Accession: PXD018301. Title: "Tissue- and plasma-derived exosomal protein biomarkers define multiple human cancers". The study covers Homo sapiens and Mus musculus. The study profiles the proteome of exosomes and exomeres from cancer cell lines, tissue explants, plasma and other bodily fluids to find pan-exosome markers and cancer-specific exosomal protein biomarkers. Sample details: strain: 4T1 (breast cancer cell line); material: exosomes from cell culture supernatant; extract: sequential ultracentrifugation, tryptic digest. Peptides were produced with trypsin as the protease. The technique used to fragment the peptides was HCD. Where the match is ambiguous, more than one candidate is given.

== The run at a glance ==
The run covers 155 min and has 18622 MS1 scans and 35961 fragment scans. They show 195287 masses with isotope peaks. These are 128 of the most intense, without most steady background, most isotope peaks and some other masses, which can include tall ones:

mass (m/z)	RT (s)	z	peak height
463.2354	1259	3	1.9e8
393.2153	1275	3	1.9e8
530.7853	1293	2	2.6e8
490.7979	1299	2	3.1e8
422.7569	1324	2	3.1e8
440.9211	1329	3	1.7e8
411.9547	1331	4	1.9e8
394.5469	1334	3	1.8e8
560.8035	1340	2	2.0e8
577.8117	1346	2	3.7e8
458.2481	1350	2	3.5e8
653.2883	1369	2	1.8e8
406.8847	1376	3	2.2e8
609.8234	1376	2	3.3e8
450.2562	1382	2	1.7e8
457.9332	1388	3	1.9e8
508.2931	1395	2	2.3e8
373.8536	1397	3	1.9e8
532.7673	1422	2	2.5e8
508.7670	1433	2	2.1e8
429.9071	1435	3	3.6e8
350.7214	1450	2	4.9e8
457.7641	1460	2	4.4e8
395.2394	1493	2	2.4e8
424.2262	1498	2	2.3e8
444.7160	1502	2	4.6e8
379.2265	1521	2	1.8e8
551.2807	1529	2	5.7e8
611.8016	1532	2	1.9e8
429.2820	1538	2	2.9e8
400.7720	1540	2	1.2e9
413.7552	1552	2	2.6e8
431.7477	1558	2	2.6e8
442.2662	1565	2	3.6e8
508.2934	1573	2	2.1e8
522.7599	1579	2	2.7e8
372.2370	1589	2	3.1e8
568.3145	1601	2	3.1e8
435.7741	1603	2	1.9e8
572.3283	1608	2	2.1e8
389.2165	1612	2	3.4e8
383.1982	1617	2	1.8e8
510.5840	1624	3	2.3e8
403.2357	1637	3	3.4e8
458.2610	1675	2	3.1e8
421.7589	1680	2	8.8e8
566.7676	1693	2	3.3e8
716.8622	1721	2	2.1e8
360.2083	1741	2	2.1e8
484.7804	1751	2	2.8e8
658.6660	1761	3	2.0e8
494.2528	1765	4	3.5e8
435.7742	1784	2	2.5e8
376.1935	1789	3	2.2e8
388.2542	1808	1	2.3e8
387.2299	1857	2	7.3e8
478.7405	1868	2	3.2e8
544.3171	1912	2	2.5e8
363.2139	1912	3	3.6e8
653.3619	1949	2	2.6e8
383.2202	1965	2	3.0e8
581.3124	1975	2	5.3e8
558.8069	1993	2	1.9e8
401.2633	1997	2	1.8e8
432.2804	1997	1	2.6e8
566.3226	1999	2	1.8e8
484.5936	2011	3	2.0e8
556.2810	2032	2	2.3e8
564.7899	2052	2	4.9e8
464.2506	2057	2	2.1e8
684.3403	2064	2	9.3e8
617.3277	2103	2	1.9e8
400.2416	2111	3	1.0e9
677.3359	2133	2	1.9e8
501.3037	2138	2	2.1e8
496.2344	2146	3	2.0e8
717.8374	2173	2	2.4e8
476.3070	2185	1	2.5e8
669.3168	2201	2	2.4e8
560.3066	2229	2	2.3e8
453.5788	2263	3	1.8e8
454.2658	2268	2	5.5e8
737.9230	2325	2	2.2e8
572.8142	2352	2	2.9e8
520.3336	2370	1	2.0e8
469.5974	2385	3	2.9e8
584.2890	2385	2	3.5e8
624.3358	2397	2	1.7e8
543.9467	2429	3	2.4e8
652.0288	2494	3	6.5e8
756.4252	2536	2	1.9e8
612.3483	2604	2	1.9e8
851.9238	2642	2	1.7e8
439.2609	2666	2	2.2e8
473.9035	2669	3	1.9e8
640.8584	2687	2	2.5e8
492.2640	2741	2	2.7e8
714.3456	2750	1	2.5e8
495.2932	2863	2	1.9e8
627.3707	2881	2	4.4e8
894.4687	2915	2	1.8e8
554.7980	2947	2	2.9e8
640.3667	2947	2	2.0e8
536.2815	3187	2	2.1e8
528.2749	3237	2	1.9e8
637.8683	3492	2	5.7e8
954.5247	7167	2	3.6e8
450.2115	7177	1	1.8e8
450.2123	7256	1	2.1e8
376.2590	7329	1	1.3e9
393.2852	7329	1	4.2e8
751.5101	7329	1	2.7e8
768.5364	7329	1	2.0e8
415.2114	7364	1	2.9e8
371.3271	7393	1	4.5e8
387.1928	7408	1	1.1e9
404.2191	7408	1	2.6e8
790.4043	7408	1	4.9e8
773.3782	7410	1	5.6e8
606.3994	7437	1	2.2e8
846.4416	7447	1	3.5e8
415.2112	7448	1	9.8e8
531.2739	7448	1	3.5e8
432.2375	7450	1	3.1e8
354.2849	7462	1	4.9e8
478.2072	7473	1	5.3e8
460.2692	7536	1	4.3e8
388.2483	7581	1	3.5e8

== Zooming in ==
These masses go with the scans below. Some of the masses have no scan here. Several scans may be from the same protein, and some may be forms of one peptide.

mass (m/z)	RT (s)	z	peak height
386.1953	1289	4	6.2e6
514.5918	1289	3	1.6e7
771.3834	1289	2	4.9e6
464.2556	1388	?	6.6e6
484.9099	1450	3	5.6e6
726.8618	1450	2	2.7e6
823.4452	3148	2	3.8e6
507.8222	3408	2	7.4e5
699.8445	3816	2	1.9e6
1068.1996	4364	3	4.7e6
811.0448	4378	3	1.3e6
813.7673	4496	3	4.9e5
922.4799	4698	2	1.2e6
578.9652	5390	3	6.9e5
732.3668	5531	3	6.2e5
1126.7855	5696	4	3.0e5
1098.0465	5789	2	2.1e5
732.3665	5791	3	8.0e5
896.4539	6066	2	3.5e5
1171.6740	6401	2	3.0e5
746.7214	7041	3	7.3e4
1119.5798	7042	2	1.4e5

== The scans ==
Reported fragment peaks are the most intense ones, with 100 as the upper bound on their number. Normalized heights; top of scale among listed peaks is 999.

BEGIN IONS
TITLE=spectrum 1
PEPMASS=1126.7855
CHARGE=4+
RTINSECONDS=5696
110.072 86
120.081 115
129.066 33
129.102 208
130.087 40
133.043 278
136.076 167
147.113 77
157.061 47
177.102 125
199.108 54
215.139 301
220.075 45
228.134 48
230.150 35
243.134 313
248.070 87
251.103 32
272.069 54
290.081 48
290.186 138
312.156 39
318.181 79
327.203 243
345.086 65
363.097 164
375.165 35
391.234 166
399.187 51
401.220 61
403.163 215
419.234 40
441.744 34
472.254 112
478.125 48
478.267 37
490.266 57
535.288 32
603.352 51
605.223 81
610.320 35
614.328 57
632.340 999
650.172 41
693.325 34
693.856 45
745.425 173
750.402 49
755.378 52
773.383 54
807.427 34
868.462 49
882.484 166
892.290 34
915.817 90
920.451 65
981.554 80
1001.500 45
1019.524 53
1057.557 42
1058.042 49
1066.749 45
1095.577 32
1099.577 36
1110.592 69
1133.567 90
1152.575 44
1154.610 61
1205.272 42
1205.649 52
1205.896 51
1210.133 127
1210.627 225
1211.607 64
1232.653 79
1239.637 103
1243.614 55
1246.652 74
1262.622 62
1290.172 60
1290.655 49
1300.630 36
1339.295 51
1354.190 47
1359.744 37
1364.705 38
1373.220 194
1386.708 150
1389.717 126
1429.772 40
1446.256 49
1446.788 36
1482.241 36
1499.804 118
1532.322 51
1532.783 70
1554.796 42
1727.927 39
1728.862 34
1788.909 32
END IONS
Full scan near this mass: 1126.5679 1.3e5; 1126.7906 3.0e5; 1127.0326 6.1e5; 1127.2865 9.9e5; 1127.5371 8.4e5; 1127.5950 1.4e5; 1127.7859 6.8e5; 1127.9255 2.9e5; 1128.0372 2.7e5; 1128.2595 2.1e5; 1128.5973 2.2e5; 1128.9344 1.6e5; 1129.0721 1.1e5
Peptide: no reliable match

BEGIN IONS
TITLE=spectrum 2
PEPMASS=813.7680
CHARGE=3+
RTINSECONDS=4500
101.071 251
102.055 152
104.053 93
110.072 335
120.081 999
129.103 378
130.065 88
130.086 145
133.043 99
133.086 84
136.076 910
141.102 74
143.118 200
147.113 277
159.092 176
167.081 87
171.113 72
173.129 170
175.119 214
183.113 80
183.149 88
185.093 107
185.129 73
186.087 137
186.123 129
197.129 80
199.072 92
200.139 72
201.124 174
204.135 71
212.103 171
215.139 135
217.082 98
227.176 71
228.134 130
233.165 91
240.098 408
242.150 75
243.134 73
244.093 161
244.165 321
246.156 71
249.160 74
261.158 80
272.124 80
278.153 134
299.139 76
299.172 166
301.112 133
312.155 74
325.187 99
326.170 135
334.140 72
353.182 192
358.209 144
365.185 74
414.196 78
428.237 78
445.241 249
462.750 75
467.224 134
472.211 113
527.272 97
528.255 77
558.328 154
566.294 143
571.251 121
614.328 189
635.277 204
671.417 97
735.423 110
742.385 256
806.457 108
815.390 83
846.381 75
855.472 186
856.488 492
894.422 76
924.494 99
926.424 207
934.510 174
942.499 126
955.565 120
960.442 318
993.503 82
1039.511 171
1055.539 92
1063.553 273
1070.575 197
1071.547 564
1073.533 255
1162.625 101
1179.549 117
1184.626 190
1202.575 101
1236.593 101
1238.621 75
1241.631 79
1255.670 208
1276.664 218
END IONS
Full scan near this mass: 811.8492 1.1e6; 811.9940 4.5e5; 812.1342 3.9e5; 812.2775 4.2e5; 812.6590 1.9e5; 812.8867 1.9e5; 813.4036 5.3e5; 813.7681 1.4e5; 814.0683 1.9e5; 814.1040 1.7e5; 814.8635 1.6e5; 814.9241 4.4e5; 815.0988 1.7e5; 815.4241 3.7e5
Peptide: RQTLDQLSEIGQDVGQLLSNPK, 99%
Source protein: Utrophin (Utrn, E9Q6R7)
Assignments:
147.113,y1
244.165,y2
358.209,y3
445.241,y4
558.328,y5
671.417,y6
856.488,y8
955.565,y9
1070.575,y10
1255.670,y12
614.328,b5
742.385,b6
855.472,b7
428.237,b7(2+)
942.499,b8
1071.547,b9
1184.626,b10
1241.631,b11
129.103,y1-H2O
130.086,y1-NH3
1238.621,y12-NH3
924.494,b8-H2O
462.750,b8-H2O(2+)
527.272,b9-H2O(2+)
272.124,int. DVG
299.172,int. IGQ
301.112,int. GQD
414.196,int. IGQD
101.071,Q immonium
102.055,E immonium

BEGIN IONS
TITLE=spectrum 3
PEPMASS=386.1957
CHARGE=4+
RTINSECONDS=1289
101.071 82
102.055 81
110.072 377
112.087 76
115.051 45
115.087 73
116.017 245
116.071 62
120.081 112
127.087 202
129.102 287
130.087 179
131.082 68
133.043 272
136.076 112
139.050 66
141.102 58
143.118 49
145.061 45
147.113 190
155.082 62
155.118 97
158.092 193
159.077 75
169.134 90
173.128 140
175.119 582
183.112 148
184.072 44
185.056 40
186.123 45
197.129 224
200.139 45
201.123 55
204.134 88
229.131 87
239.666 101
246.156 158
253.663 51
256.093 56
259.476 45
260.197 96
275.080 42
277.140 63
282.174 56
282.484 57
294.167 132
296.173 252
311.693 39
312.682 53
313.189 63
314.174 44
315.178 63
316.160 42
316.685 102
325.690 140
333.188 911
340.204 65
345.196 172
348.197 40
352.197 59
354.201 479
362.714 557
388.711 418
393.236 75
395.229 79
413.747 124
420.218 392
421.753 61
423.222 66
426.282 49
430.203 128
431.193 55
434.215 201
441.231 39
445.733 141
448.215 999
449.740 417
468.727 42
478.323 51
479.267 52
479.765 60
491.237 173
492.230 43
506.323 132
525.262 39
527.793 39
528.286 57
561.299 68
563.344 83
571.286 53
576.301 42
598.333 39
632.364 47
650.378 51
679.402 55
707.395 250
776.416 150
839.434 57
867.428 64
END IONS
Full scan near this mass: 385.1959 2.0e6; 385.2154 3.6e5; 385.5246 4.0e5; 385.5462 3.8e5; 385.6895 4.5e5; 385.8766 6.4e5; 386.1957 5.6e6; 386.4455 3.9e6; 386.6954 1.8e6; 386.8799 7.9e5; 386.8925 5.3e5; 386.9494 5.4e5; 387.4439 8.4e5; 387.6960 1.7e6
Peptide: HRVIGSGC(+57.02)NLDSAR, 99%
Source protein: L-lactate dehydrogenase B chain (Ldhb, P16125)
Assignments:
175.119,y1
246.156,y2
333.188,y3
448.215,y4
561.299,y5
294.167,b2
393.236,b3
506.323,b4
253.663,b4(2+)
563.344,b5
282.174,b5(2+)
650.378,b6
325.690,b6(2+)
707.395,b7
354.201,b7(2+)
867.428,b8
434.215,b8(2+)
491.237,b9(2+)
158.092,y1-NH3
229.131,y2-NH3
315.178,y3-H2O
316.160,y3-NH3
430.203,y4-H2O
431.193,y4-NH3
277.140,b2-NH3
632.364,b6-H2O
316.685,b6-H2O(2+)
345.196,b7-H2O(2+)
478.323,a4
679.402,a7
839.434,a8
131.082,int. SA-CO
145.061,int. GS
159.077,int. SA
275.080,int. C(+57.02)N
426.282,int. RVIG
110.072,H immonium
112.087,R-NH3 immonium
133.043,C(cam) immonium

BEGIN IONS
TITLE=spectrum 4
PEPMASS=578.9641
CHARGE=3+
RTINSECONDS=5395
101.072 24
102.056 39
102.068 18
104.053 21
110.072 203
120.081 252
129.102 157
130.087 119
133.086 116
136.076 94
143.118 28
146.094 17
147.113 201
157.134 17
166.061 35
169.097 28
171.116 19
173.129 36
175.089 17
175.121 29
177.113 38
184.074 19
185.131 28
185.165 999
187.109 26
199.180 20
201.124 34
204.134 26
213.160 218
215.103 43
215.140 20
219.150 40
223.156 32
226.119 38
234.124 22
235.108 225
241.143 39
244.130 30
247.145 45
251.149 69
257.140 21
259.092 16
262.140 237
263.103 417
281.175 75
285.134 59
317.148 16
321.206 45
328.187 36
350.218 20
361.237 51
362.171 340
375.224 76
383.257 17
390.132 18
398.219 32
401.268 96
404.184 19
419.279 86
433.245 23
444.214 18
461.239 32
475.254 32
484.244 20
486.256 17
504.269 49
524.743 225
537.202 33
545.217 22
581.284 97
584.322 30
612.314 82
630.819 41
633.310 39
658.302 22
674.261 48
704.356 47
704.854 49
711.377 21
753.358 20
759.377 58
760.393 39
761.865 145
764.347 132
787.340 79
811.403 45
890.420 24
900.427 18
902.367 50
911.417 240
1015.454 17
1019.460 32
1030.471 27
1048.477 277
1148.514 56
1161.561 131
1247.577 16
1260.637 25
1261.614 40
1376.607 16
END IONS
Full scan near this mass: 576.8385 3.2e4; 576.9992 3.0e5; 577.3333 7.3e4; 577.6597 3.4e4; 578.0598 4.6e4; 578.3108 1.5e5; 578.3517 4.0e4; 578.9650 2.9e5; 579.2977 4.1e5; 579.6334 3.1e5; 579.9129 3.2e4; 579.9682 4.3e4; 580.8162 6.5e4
Peptide: LVDFVIHFMEEIDK, 99%
Source protein: Actin-related protein 2/3 complex subunit 4 (Arpc4, P59999)
Assignments:
147.113,y1
262.140,y2
375.224,y3
504.269,y4
633.310,y5
764.347,y6
911.417,y7
1048.477,y8
524.743,y8(2+)
1161.561,y9
581.284,y9(2+)
1260.637,y10
630.819,y10(2+)
704.356,y11(2+)
761.865,y12(2+)
811.403,y13(2+)
213.160,b2
328.187,b3
475.254,b4
129.102,y1-H2O
130.087,y1-NH3
244.130,y2-H2O
486.256,y4-H2O
1030.471,y8-H2O
753.358,y12-NH3(2+)
185.165,a2
187.109,int. VD-CO
215.103,int. VD
219.150,int. FV-CO
223.156,int. IH-CO
235.108,int. DF-CO
247.145,int. FV
251.149,int. IH
257.140,int. HF-CO
259.092,int. EE
263.103,int. DF
285.134,int. HF
350.218,int. VIH
362.171,int. VDF
390.132,int. MEE
398.219,int. IHF
461.239,int. VDFV
537.202,int. FMEE
545.217,int. HFME
102.056,E immonium
104.053,M immonium
110.072,H immonium
120.081,F immonium
704.854,y11(2+) M+1

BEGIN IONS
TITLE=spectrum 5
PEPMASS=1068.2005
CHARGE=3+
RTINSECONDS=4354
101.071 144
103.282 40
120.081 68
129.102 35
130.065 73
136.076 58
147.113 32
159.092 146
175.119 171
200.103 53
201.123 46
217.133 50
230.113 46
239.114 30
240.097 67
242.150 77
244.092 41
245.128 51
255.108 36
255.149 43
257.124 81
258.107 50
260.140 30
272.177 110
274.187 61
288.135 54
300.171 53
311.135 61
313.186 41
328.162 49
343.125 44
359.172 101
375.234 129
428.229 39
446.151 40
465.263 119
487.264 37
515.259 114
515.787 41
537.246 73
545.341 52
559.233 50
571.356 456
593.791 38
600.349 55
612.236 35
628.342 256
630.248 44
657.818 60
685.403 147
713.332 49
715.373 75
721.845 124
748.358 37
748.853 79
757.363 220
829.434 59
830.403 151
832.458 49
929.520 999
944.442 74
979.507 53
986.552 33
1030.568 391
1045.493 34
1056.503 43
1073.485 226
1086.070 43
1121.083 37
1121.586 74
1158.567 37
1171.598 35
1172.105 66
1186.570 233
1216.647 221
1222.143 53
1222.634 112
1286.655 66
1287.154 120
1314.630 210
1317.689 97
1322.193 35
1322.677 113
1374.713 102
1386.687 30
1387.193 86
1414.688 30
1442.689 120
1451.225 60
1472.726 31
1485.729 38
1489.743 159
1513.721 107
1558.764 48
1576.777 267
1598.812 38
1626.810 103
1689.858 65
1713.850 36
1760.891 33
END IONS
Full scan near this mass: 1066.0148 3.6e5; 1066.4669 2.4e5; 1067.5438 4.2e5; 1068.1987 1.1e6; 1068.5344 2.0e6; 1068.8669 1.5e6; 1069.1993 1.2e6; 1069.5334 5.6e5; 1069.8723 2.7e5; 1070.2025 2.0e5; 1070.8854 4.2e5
Peptide: DRSGVISDNELQQALSN(+0.98)GTWTPFNPVTVR, 99%
Source protein: Programmed cell death protein 6 (Pdcd6, P12815)
Assignments:
175.119,y1
274.187,y2
375.234,y3
571.356,y5
685.403,y6
832.458,y7
929.520,y8
465.263,y8(2+)
1030.568,y9
515.787,y9(2+)
1216.647,y10
1317.689,y11
1374.713,y12
1489.743,y13
1576.777,y14
1689.858,y15
1760.891,y16
359.172,b3
515.259,b5
628.342,b6
715.373,b7
830.403,b8
944.442,b9
1073.485,b10
537.246,b10(2+)
1186.570,b11
593.791,b11(2+)
1314.630,b12
657.818,b12(2+)
1442.689,b13
721.845,b13(2+)
1513.721,b14
757.363,b14(2+)
1626.810,b15
1713.850,b16
1414.688,b26(2+)
1472.726,y13-NH3
1558.764,y14-H2O
255.108,b2-NH3
713.332,b13-NH3(2+)
748.358,b14-H2O(2+)
748.853,b14-NH3(2+)
487.264,a5
600.349,a6
1045.493,a10
1158.567,a11
1485.729,a14
1598.812,a15
200.103,int. QA
201.123,int. IS
217.133,int. PF-CO
242.150,int. LQ
244.092,int. NE
245.128,int. PF
257.124,int. QQ
260.140,int. TW-CO
288.135,int. TW
313.186,int. QAL
328.162,int. QQA
446.151,int. SDNE
101.071,Q immonium
120.081,F immonium
159.092,W immonium

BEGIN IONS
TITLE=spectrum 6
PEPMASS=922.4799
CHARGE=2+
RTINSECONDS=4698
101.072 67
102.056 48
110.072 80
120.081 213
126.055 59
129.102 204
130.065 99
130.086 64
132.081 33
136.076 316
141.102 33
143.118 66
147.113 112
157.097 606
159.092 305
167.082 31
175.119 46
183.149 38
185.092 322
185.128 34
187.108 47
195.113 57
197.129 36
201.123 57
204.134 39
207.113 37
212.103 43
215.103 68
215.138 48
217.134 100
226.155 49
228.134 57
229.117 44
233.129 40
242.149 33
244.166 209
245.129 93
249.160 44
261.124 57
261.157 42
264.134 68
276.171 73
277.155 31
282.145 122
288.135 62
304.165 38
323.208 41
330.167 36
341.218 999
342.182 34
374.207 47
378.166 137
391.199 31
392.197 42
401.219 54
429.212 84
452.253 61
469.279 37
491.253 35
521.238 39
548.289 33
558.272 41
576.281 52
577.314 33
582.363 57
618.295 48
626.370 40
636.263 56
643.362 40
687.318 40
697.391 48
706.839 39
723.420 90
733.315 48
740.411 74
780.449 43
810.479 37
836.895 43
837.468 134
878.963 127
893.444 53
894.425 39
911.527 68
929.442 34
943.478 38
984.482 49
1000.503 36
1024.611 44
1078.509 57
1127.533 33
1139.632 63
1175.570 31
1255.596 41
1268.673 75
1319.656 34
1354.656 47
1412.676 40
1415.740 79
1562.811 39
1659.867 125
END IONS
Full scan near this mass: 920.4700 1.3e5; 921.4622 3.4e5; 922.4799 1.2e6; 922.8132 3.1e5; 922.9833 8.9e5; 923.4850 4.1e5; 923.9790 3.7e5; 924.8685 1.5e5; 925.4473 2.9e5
Peptide: SPPFFES(+27.99)LTLDLQPPK, 90%
Source protein: Cytoplasmic aconitate hydratase (Aco1, P28271)
Assignments:
147.113,y1
244.166,y2
341.218,y3
469.279,y4
582.363,y5
697.391,y6
810.479,y7
911.527,y8
1024.611,y9
1139.632,y10
1268.673,y11
1415.740,y12
1562.811,y13
1659.867,y14
878.963,y15(2+)
185.092,b2
282.145,b3
429.212,b4
576.281,b5
129.102,y1-H2O
130.086,y1-NH3
226.155,y2-H2O
323.208,y3-H2O
452.253,y4-NH3
167.082,b2-H2O
264.134,b3-H2O
558.272,b5-H2O
687.318,b6-H2O
157.097,a2
401.219,a4
548.289,a5
195.113,int. PP
197.129,int. LT-H2O
201.123,int. S(+27.99)L-CO
215.138,int. LT
217.134,int. PF-CO
229.117,int. S(+27.99)L
242.149,int. LQ
245.129,int. PF
330.167,int. S(+27.99)LT
342.182,int. PPF
392.197,int. PFF
521.238,int. PFFE
618.295,int. PPFFE
636.263,int. PFFES(+27.99)
733.315,int. PPFFES(+27.99)
101.072,Q immonium
102.056,E immonium
120.081,F immonium

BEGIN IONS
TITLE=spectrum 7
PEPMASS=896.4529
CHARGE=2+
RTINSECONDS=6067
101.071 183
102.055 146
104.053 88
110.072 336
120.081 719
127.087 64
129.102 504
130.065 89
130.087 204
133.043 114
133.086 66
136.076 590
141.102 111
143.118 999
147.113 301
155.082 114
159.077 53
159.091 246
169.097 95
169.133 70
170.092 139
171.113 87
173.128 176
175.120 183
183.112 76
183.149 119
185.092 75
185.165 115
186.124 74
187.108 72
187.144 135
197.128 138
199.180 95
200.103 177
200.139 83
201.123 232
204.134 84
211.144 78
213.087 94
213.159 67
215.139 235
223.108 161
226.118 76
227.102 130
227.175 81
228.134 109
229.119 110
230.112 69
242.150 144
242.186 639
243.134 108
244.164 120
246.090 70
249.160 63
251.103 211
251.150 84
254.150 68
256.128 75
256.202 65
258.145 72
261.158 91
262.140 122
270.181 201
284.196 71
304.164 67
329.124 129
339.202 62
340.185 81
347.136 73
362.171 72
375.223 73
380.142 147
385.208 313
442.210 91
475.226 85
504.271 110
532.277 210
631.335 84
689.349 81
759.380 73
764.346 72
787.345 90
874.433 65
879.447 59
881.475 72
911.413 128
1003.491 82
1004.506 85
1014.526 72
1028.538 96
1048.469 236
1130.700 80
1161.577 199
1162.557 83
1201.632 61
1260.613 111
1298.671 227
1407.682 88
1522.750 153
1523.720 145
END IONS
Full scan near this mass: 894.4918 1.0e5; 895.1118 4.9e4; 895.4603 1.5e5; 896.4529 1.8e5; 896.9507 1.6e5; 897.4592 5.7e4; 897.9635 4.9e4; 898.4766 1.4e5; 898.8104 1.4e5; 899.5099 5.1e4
Compared with scan 4, the neutral mass is about 57.02 Da heavier. Shared peaks include that scan's y2, y3, y4, y6, y7, y8, y9 and y10. Shifted by that mass: that scan's b2 to 270.181, b3 to 385.208, b4 to 532.277.
Peptide: (+57.02)-LVDFVIHFMEEIDK, 85% or anything else, 15%
Source protein: Actin-related protein 2/3 complex subunit 4 (Arpc4, P59999)
Assignments:
147.113,y1
262.140,y2
375.223,y3
504.271,y4
764.346,y6
911.413,y7
1048.469,y8
1161.577,y9
1260.613,y10
1407.682,y11
1522.750,y12
171.113,b1
270.181,b2
385.208,b3
532.277,b4
631.335,b5
881.475,b7
1028.538,b8
129.102,y1-H2O
130.087,y1-NH3
143.118,a1
242.186,a2
362.171,int. VDF
102.055,E immonium
104.053,M immonium
110.072,H immonium
120.081,F immonium

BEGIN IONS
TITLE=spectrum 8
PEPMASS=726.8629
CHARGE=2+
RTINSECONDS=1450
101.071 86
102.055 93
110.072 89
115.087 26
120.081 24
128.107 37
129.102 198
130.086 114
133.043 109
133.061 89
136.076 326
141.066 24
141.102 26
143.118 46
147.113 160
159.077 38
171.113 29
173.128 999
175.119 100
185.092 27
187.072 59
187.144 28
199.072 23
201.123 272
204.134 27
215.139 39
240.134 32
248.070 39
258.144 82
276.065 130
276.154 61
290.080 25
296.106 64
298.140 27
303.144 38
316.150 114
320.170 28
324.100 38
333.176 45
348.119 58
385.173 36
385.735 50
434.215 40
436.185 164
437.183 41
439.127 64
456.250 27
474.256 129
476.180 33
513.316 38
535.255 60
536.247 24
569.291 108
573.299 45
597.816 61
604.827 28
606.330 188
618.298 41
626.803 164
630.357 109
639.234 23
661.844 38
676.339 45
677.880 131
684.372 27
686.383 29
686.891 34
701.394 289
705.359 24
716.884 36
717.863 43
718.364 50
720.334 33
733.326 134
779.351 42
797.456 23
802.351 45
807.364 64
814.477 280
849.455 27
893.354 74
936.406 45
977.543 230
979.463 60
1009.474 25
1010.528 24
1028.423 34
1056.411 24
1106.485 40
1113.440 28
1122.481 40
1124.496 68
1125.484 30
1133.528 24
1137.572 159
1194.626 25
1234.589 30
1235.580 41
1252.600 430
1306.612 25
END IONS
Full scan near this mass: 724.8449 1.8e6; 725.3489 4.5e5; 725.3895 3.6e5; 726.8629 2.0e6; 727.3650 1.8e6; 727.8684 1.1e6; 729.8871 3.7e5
Peptide: TVDC(+57.02)YIARPTEK, 99%
Source protein: Gap junction beta-3 protein (Gjb3, P28231) (or a close relative)
Assignments:
147.113,y1
276.154,y2
474.256,y4
630.357,y5
701.394,y6
814.477,y7
977.543,y8
1137.572,y9
569.291,y9(2+)
1252.600,y10
626.803,y10(2+)
676.339,y11(2+)
201.123,b2
316.150,b3
476.180,b4
979.463,b8
1306.612,b11
129.102,y1-H2O
130.086,y1-NH3
258.144,y2-H2O
456.250,y4-H2O
684.372,y6-NH3
797.456,y7-NH3
1234.589,y10-H2O
1235.580,y10-NH3
298.140,b3-H2O
173.128,a2
717.863,precursor-H2O(2+)
248.070,int. DC(+57.02)-CO
276.065,int. DC(+57.02)
296.106,int. C(+57.02)Y-CO
324.100,int. C(+57.02)Y
437.183,int. C(+57.02)YI
439.127,int. DC(+57.02)Y
102.055,E immonium
133.043,C(cam) immonium
136.076,Y immonium
718.364,precursor-H2O(2+) M+1

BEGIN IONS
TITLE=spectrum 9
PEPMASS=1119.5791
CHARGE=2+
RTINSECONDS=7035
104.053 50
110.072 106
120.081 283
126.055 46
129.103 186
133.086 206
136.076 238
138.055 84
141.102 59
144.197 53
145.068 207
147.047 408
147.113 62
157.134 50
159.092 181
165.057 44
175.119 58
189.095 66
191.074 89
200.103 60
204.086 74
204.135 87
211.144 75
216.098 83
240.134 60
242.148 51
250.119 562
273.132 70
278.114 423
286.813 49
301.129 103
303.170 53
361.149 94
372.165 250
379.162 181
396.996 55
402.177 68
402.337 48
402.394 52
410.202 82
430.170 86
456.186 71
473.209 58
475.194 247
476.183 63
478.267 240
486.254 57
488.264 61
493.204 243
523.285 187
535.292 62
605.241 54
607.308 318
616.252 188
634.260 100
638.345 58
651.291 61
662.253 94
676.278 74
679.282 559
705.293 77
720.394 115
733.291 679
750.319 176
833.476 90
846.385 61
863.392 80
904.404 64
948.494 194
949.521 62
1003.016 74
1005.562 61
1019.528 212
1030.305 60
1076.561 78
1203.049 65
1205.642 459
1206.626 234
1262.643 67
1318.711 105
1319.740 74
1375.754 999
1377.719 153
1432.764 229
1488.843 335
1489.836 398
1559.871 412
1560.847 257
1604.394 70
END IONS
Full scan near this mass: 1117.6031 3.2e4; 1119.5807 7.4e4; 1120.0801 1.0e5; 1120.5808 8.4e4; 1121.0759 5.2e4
Peptide: (+57.02)-GYTNWAIGLSVADLIESMLK, 70% or anything else, 30%
Source protein: L-lactate dehydrogenase B chain (Ldhb, P16125), if the peptide is right
Assignments:
147.113,y1
478.267,y4
607.308,y5
720.394,y6
833.476,y7
948.494,y8
1019.528,y9
1205.642,y11
1318.711,y12
1375.754,y13
1488.843,y14
1559.871,y15
278.114,b2
379.162,b3
493.204,b4
679.282,b5
750.319,b6
863.392,b7
129.103,y1-H2O
361.149,b3-H2O
475.194,b4-H2O
476.183,b4-NH3
662.253,b5-NH3
733.291,b6-NH3
846.385,b7-NH3
250.119,a2
651.291,a5
216.098,int. TN
242.148,int. AIG
273.132,int. NW-CO
301.129,int. NW
372.165,int. NWA
402.177,int. TNW
104.053,M immonium
136.076,Y immonium
159.092,W immonium
1489.836,y14 M+1

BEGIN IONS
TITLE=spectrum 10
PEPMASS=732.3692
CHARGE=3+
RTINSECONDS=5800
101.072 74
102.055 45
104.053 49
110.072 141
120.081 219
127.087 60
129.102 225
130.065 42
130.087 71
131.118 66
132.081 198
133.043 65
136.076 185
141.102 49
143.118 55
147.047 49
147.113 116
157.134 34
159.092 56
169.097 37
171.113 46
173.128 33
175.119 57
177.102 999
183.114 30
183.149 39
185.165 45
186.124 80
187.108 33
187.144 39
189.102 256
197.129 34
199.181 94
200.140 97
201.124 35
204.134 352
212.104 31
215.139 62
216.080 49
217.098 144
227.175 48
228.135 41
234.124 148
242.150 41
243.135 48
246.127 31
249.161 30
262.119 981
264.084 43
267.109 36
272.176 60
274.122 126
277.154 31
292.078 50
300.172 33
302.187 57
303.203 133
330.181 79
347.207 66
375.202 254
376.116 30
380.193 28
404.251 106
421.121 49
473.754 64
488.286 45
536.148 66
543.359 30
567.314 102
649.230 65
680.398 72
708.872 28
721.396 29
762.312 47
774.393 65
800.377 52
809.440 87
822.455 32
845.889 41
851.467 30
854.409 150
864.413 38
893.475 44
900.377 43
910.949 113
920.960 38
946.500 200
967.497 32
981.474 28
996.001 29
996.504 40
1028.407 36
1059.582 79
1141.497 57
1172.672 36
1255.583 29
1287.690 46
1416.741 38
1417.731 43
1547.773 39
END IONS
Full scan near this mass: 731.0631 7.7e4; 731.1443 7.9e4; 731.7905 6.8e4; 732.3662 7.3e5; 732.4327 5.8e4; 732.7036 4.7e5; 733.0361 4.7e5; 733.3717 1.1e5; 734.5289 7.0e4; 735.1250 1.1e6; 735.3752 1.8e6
Peptide: (+57.02)-FGIIC(+57.02)MEDLIHEIYTVGK, 85% or anything else, 15%
Source protein: Large ribosomal subunit protein uL30 (Rpl7, P14148)
Assignments:
147.113,y1
204.134,y2
303.203,y3
404.251,y4
567.314,y5
680.398,y6
809.440,y7
946.500,y8
473.754,y8(2+)
1059.582,y9
1172.672,y10
1287.690,y11
1416.741,y12
708.872,y12(2+)
1547.773,y13
774.393,y13(2+)
854.409,y14(2+)
910.949,y15(2+)
967.497,y16(2+)
996.001,y17(2+)
262.119,b2
375.202,b3
488.286,b4
129.102,y1-H2O
130.087,y1-NH3
186.124,y2-H2O
187.108,y2-NH3
845.889,y14-NH3(2+)
177.102,a1
234.124,a2
347.207,a3
143.118,int. GI-CO
171.113,int. GI
173.128,int. TV-CO
183.114,int. TV-H2O
199.181,int. II-CO
201.124,int. TV
215.139,int. EI-CO
227.175,int. II
243.135,int. EI
246.127,int. IC(+57.02)-CO
249.161,int. IY-CO
264.084,int. C(+57.02)M-CO
267.109,int. HE
274.122,int. IC(+57.02)
277.154,int. IY
292.078,int. C(+57.02)M
376.116,int. MED
380.193,int. IHE
421.121,int. C(+57.02)ME
536.148,int. C(+57.02)MED
102.055,E immonium
104.053,M immonium
110.072,H immonium
120.081,F immonium
133.043,C(cam) immonium
136.076,Y immonium
996.504,y17(2+) M+1

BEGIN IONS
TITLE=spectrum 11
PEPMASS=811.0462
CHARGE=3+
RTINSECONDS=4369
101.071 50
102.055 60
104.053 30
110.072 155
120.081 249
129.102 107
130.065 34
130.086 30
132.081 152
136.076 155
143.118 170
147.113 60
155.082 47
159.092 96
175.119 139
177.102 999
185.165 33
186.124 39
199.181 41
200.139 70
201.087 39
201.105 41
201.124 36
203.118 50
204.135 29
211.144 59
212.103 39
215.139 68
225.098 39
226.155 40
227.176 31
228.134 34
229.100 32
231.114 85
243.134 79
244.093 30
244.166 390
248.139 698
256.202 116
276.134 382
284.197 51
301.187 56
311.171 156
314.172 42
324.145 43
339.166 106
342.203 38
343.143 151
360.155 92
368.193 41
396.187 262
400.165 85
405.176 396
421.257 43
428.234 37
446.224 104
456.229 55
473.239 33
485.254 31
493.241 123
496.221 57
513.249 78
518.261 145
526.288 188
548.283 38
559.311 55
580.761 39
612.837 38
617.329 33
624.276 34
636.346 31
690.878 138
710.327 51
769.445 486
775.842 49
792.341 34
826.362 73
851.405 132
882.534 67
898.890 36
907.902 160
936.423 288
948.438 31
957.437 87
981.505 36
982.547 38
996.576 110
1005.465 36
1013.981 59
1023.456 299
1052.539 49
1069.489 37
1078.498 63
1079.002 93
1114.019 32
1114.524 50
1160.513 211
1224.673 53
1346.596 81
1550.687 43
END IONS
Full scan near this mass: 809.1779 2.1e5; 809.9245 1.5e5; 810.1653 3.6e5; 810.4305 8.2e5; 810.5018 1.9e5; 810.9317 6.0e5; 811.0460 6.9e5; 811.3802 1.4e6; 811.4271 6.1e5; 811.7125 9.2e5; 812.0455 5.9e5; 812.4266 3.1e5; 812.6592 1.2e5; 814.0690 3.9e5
Peptide: (+57.02)-FAELVYTGFWHSPEC(+57.02)EFVR, 85% or anything else, 15%
Source protein: Argininosuccinate synthase (ASS1, P00966, Homo sapiens)
Assignments:
175.119,y1
421.257,y3
710.327,y5
936.423,y7
1023.456,y8
1160.513,y9
580.761,y9(2+)
1346.596,y10
1550.687,y12
775.842,y12(2+)
826.362,y13(2+)
907.902,y14(2+)
957.437,y15(2+)
1013.981,y16(2+)
1078.498,y17(2+)
1114.019,y18(2+)
276.134,b2
405.176,b3
518.261,b4
617.329,b5
898.890,y14-H2O(2+)
948.438,y15-H2O(2+)
1069.489,y17-H2O(2+)
177.102,a1
248.139,a2
201.087,int. AE
215.139,int. EL-CO
225.098,int. HS
243.134,int. EL
314.172,int. AEL
324.145,int. WH
342.203,int. ELV
102.055,E immonium
110.072,H immonium
120.081,F immonium
136.076,Y immonium
159.092,W immonium
1079.002,y17(2+) M+1
1114.524,y18(2+) M+1

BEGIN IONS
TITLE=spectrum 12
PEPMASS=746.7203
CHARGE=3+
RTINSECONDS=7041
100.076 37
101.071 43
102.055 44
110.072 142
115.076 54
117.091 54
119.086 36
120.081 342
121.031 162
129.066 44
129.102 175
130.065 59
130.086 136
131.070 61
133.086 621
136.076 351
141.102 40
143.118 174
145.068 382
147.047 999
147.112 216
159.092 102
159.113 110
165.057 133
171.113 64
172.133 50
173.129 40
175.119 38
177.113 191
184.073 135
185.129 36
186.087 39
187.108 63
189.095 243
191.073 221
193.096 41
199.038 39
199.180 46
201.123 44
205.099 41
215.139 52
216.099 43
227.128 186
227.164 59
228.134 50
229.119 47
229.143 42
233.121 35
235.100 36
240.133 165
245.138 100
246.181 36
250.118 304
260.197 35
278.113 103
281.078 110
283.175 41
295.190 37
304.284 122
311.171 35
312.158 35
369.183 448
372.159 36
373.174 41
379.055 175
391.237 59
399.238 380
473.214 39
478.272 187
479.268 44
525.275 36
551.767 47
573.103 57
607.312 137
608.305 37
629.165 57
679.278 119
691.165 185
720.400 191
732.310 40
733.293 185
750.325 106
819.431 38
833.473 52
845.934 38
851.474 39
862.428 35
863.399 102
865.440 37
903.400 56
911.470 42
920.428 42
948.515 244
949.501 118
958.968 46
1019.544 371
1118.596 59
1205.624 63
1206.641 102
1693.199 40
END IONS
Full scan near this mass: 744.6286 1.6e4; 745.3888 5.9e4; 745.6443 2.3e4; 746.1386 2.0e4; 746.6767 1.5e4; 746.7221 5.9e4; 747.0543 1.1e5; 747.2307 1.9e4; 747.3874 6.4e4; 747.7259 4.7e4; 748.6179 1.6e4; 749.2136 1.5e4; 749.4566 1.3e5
Peptide: (+57.02)-GYTNWAIGLSVADLIESMLK, 60% or anything else, 40%
Source protein: L-lactate dehydrogenase B chain (Ldhb, P16125), if the peptide is right
Assignments:
147.112,y1
260.197,y2
391.237,y3
478.272,y4
607.312,y5
720.400,y6
833.473,y7
948.515,y8
1019.544,y9
1118.596,y10
1205.624,y11
278.113,b2
679.278,b5
750.325,b6
863.399,b7
920.428,b8
129.102,y1-H2O
130.086,y1-NH3
732.310,b6-H2O
733.293,b6-NH3
903.400,b8-NH3
250.118,a2
373.174,int. SVAD
473.214,int. TNWA
102.055,E immonium
136.076,Y immonium
159.092,W immonium

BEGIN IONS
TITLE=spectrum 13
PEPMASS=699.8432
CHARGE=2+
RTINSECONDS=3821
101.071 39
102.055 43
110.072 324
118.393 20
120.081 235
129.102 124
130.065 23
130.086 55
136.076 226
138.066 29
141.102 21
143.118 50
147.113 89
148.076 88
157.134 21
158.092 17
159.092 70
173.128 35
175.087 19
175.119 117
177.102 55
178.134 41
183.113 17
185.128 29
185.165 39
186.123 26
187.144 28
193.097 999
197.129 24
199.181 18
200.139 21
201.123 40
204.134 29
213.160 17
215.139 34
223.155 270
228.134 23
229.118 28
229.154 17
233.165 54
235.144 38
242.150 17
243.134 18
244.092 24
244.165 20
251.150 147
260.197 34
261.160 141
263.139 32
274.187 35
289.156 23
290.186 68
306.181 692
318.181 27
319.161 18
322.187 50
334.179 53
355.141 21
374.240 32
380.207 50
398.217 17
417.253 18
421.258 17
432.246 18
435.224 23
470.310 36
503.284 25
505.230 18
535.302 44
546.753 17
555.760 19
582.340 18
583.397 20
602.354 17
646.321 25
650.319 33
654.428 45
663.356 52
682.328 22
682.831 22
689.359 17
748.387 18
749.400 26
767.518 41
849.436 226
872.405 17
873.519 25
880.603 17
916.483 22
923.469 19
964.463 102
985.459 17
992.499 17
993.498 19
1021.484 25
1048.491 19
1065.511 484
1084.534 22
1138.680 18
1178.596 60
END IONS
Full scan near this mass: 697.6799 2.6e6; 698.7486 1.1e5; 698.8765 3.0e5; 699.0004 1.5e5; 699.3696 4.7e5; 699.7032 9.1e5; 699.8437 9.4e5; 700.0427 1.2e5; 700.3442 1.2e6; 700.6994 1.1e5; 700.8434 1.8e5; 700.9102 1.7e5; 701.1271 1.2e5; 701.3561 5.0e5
Peptide: (+57.02)-YITDWQNVFR, 85% or anything else, 15%
Source protein: Programmed cell death protein 6 (Pdcd6, P12815)
Assignments:
175.119,y1
322.187,y2
421.258,y3
535.302,y4
663.356,y5
849.436,y6
964.463,y7
1065.511,y8
1178.596,y9
334.179,b2
435.224,b3
158.092,y1-NH3
1048.491,y8-NH3
193.097,a1
306.181,a2
187.144,int. IT-CO
197.129,int. IT-H2O
215.139,int. IT
101.071,Q immonium
120.081,F immonium
136.076,Y immonium
159.092,W immonium

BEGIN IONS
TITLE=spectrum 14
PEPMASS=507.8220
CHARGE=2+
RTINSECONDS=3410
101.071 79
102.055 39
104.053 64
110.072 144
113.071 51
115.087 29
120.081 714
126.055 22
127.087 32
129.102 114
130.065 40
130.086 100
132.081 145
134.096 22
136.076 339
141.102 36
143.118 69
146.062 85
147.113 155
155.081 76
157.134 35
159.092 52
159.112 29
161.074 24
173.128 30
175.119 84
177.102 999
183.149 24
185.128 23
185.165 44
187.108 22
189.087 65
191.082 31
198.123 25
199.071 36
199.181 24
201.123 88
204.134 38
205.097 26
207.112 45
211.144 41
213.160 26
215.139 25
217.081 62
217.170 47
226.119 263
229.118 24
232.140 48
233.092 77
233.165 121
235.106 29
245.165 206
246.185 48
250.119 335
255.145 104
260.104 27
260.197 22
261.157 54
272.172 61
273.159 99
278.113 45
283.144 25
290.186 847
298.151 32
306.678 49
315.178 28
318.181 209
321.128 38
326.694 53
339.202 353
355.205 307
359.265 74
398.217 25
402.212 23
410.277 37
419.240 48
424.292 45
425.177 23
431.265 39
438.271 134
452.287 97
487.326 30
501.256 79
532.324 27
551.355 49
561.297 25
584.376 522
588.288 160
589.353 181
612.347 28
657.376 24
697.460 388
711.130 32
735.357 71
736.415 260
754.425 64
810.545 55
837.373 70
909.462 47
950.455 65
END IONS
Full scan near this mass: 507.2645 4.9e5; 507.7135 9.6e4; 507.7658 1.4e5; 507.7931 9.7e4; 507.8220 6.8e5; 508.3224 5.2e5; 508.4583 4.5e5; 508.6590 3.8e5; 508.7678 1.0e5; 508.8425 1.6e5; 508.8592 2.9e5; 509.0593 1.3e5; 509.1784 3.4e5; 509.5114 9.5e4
Peptide: (+57.02)-FIIPQIVK, 85% or anything else, 15%
Source protein: L-lactate dehydrogenase B chain (Ldhb, P16125)
Assignments:
147.113,y1
359.265,y3
487.326,y4
584.376,y5
697.460,y6
810.545,y7
205.097,b1
318.181,b2
431.265,b3
129.102,y1-H2O
130.086,y1-NH3
177.102,a1
290.186,a2
339.202,int. IPQ
438.271,int. PQIV
452.287,int. IIPQ
101.071,Q immonium
120.081,F immonium

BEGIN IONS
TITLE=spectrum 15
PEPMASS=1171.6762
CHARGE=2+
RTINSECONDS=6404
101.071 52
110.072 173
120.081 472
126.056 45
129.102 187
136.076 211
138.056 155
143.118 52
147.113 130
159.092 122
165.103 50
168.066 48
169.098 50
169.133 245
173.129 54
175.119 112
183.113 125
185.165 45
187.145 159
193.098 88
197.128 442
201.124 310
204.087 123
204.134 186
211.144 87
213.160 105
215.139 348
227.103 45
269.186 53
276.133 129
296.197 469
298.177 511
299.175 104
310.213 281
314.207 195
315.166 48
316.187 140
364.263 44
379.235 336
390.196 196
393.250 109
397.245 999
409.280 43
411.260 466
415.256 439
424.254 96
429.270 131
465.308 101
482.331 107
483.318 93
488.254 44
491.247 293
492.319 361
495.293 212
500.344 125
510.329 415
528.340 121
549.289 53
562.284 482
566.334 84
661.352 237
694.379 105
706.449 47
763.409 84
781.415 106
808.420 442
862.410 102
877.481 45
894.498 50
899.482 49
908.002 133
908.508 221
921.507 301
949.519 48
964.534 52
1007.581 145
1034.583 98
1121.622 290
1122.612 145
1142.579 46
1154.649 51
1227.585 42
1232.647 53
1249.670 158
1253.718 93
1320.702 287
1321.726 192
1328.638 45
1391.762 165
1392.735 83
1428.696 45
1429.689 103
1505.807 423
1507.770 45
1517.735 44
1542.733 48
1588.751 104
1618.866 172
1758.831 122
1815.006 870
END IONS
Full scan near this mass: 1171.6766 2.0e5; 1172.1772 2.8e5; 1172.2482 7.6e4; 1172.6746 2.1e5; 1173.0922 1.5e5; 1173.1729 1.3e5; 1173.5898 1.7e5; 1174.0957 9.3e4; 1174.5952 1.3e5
Peptide: VTLTLPVLNAAQSIIFVATGEGK, 99%
Source protein: 6-phosphogluconolactonase (Pgls, Q9CQ60)
Assignments:
147.113,y1
204.134,y2
390.196,y4
491.247,y5
562.284,y6
661.352,y7
808.420,y8
921.507,y9
1034.583,y10
1121.622,y11
1249.670,y12
1320.702,y13
1391.762,y14
1505.807,y15
1618.866,y16
1815.006,y18
908.002,y18(2+)
964.534,y19(2+)
201.124,b2
314.207,b3
415.256,b4
528.340,b5
129.102,y1-H2O
315.166,y3-H2O
1232.647,y12-NH3
899.482,y18-NH3(2+)
183.113,b2-H2O
296.197,b3-H2O
397.245,b4-H2O
510.329,b5-H2O
706.449,b7-H2O
173.129,a2
500.344,a5
169.133,int. PV-CO
185.165,int. VL-CO
187.145,int. TL-CO
197.128,int. PV
211.144,int. LP
213.160,int. VL
215.139,int. TL
298.177,int. TLT-H2O
310.213,int. LPV
316.187,int. TLT
411.260,int. TLPV
424.254,int. PVLN
429.270,int. TLTL
495.293,int. PVLNA
566.334,int. PVLNAA
101.071,Q immonium
120.081,F immonium
908.508,y18(2+) M+1

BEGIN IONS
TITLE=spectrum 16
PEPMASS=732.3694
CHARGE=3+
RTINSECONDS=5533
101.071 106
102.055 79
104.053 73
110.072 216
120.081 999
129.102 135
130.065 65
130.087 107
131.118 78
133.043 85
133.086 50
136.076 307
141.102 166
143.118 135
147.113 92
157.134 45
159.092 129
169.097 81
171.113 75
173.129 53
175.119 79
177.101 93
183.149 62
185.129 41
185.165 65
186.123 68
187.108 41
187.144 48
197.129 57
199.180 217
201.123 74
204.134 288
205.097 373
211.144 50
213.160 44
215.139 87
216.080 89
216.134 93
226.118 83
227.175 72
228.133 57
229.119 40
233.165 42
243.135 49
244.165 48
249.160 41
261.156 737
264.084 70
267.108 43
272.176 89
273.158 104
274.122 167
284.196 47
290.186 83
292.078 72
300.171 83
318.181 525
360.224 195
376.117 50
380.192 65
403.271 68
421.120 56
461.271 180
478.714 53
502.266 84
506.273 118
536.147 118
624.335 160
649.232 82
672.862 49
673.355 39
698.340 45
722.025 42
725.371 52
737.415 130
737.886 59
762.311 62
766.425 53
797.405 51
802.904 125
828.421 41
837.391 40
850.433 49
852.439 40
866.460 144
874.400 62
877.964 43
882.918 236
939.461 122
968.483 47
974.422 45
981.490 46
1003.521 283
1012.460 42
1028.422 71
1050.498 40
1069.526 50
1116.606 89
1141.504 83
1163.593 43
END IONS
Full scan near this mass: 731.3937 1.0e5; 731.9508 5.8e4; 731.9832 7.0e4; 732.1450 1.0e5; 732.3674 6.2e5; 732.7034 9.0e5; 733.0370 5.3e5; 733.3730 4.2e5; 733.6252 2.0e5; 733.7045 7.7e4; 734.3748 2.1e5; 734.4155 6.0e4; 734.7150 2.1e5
Peptide: not identified

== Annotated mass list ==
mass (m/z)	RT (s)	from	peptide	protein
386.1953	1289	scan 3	HRVIGSGC(+57.02)NLDSAR	Ldhb
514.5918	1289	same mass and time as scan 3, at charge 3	HRVIGSGC(+57.02)NLDSAR	Ldhb
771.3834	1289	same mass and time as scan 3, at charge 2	HRVIGSGC(+57.02)NLDSAR	Ldhb
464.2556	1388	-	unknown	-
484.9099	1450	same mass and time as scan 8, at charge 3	TVDC(+57.02)YIARPTEK	Gjb3 (or a close relative)
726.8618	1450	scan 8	TVDC(+57.02)YIARPTEK	Gjb3 (or a close relative)
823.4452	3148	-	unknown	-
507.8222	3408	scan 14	(+57.02)-FIIPQIVK	Ldhb
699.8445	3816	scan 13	(+57.02)-YITDWQNVFR	Pdcd6
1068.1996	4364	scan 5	DRSGVISDNELQQALSN(+0.98)GTWTPFNPVTVR	Pdcd6
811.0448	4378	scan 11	(+57.02)-FAELVYTGFWHSPEC(+57.02)EFVR	ASS1
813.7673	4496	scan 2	RQTLDQLSEIGQDVGQLLSNPK	Utrn
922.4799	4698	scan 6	SPPFFES(+27.99)LTLDLQPPK	Aco1
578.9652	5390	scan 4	LVDFVIHFMEEIDK	Arpc4
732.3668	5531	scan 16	unknown	-
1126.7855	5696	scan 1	unknown	-
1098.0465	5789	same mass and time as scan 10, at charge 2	(+57.02)-FGIIC(+57.02)MEDLIHEIYTVGK	Rpl7
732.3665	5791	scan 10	(+57.02)-FGIIC(+57.02)MEDLIHEIYTVGK	Rpl7
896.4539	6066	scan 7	(+57.02)-LVDFVIHFMEEIDK	Arpc4
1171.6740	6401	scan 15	VTLTLPVLNAAQSIIFVATGEGK	Pgls
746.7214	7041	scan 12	(+57.02)-GYTNWAIGLSVADLIESMLK (uncertain)	Ldhb, if the peptide is right
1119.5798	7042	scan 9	(+57.02)-GYTNWAIGLSVADLIESMLK (uncertain)	Ldhb, if the peptide is right

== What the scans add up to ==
- Scans 3 and 14: 2 peptides of L-lactate dehydrogenase B chain (Ldhb, P16125). These scans cover residues 120-127 and 157-170 of its 334 residues. Scans 9 and 12 may belong here too.
- Scans 5 and 13: 2 peptides of Programmed cell death protein 6 (Pdcd6, P12815). These scans cover residues 38-66 and 91-100 of its 191 residues.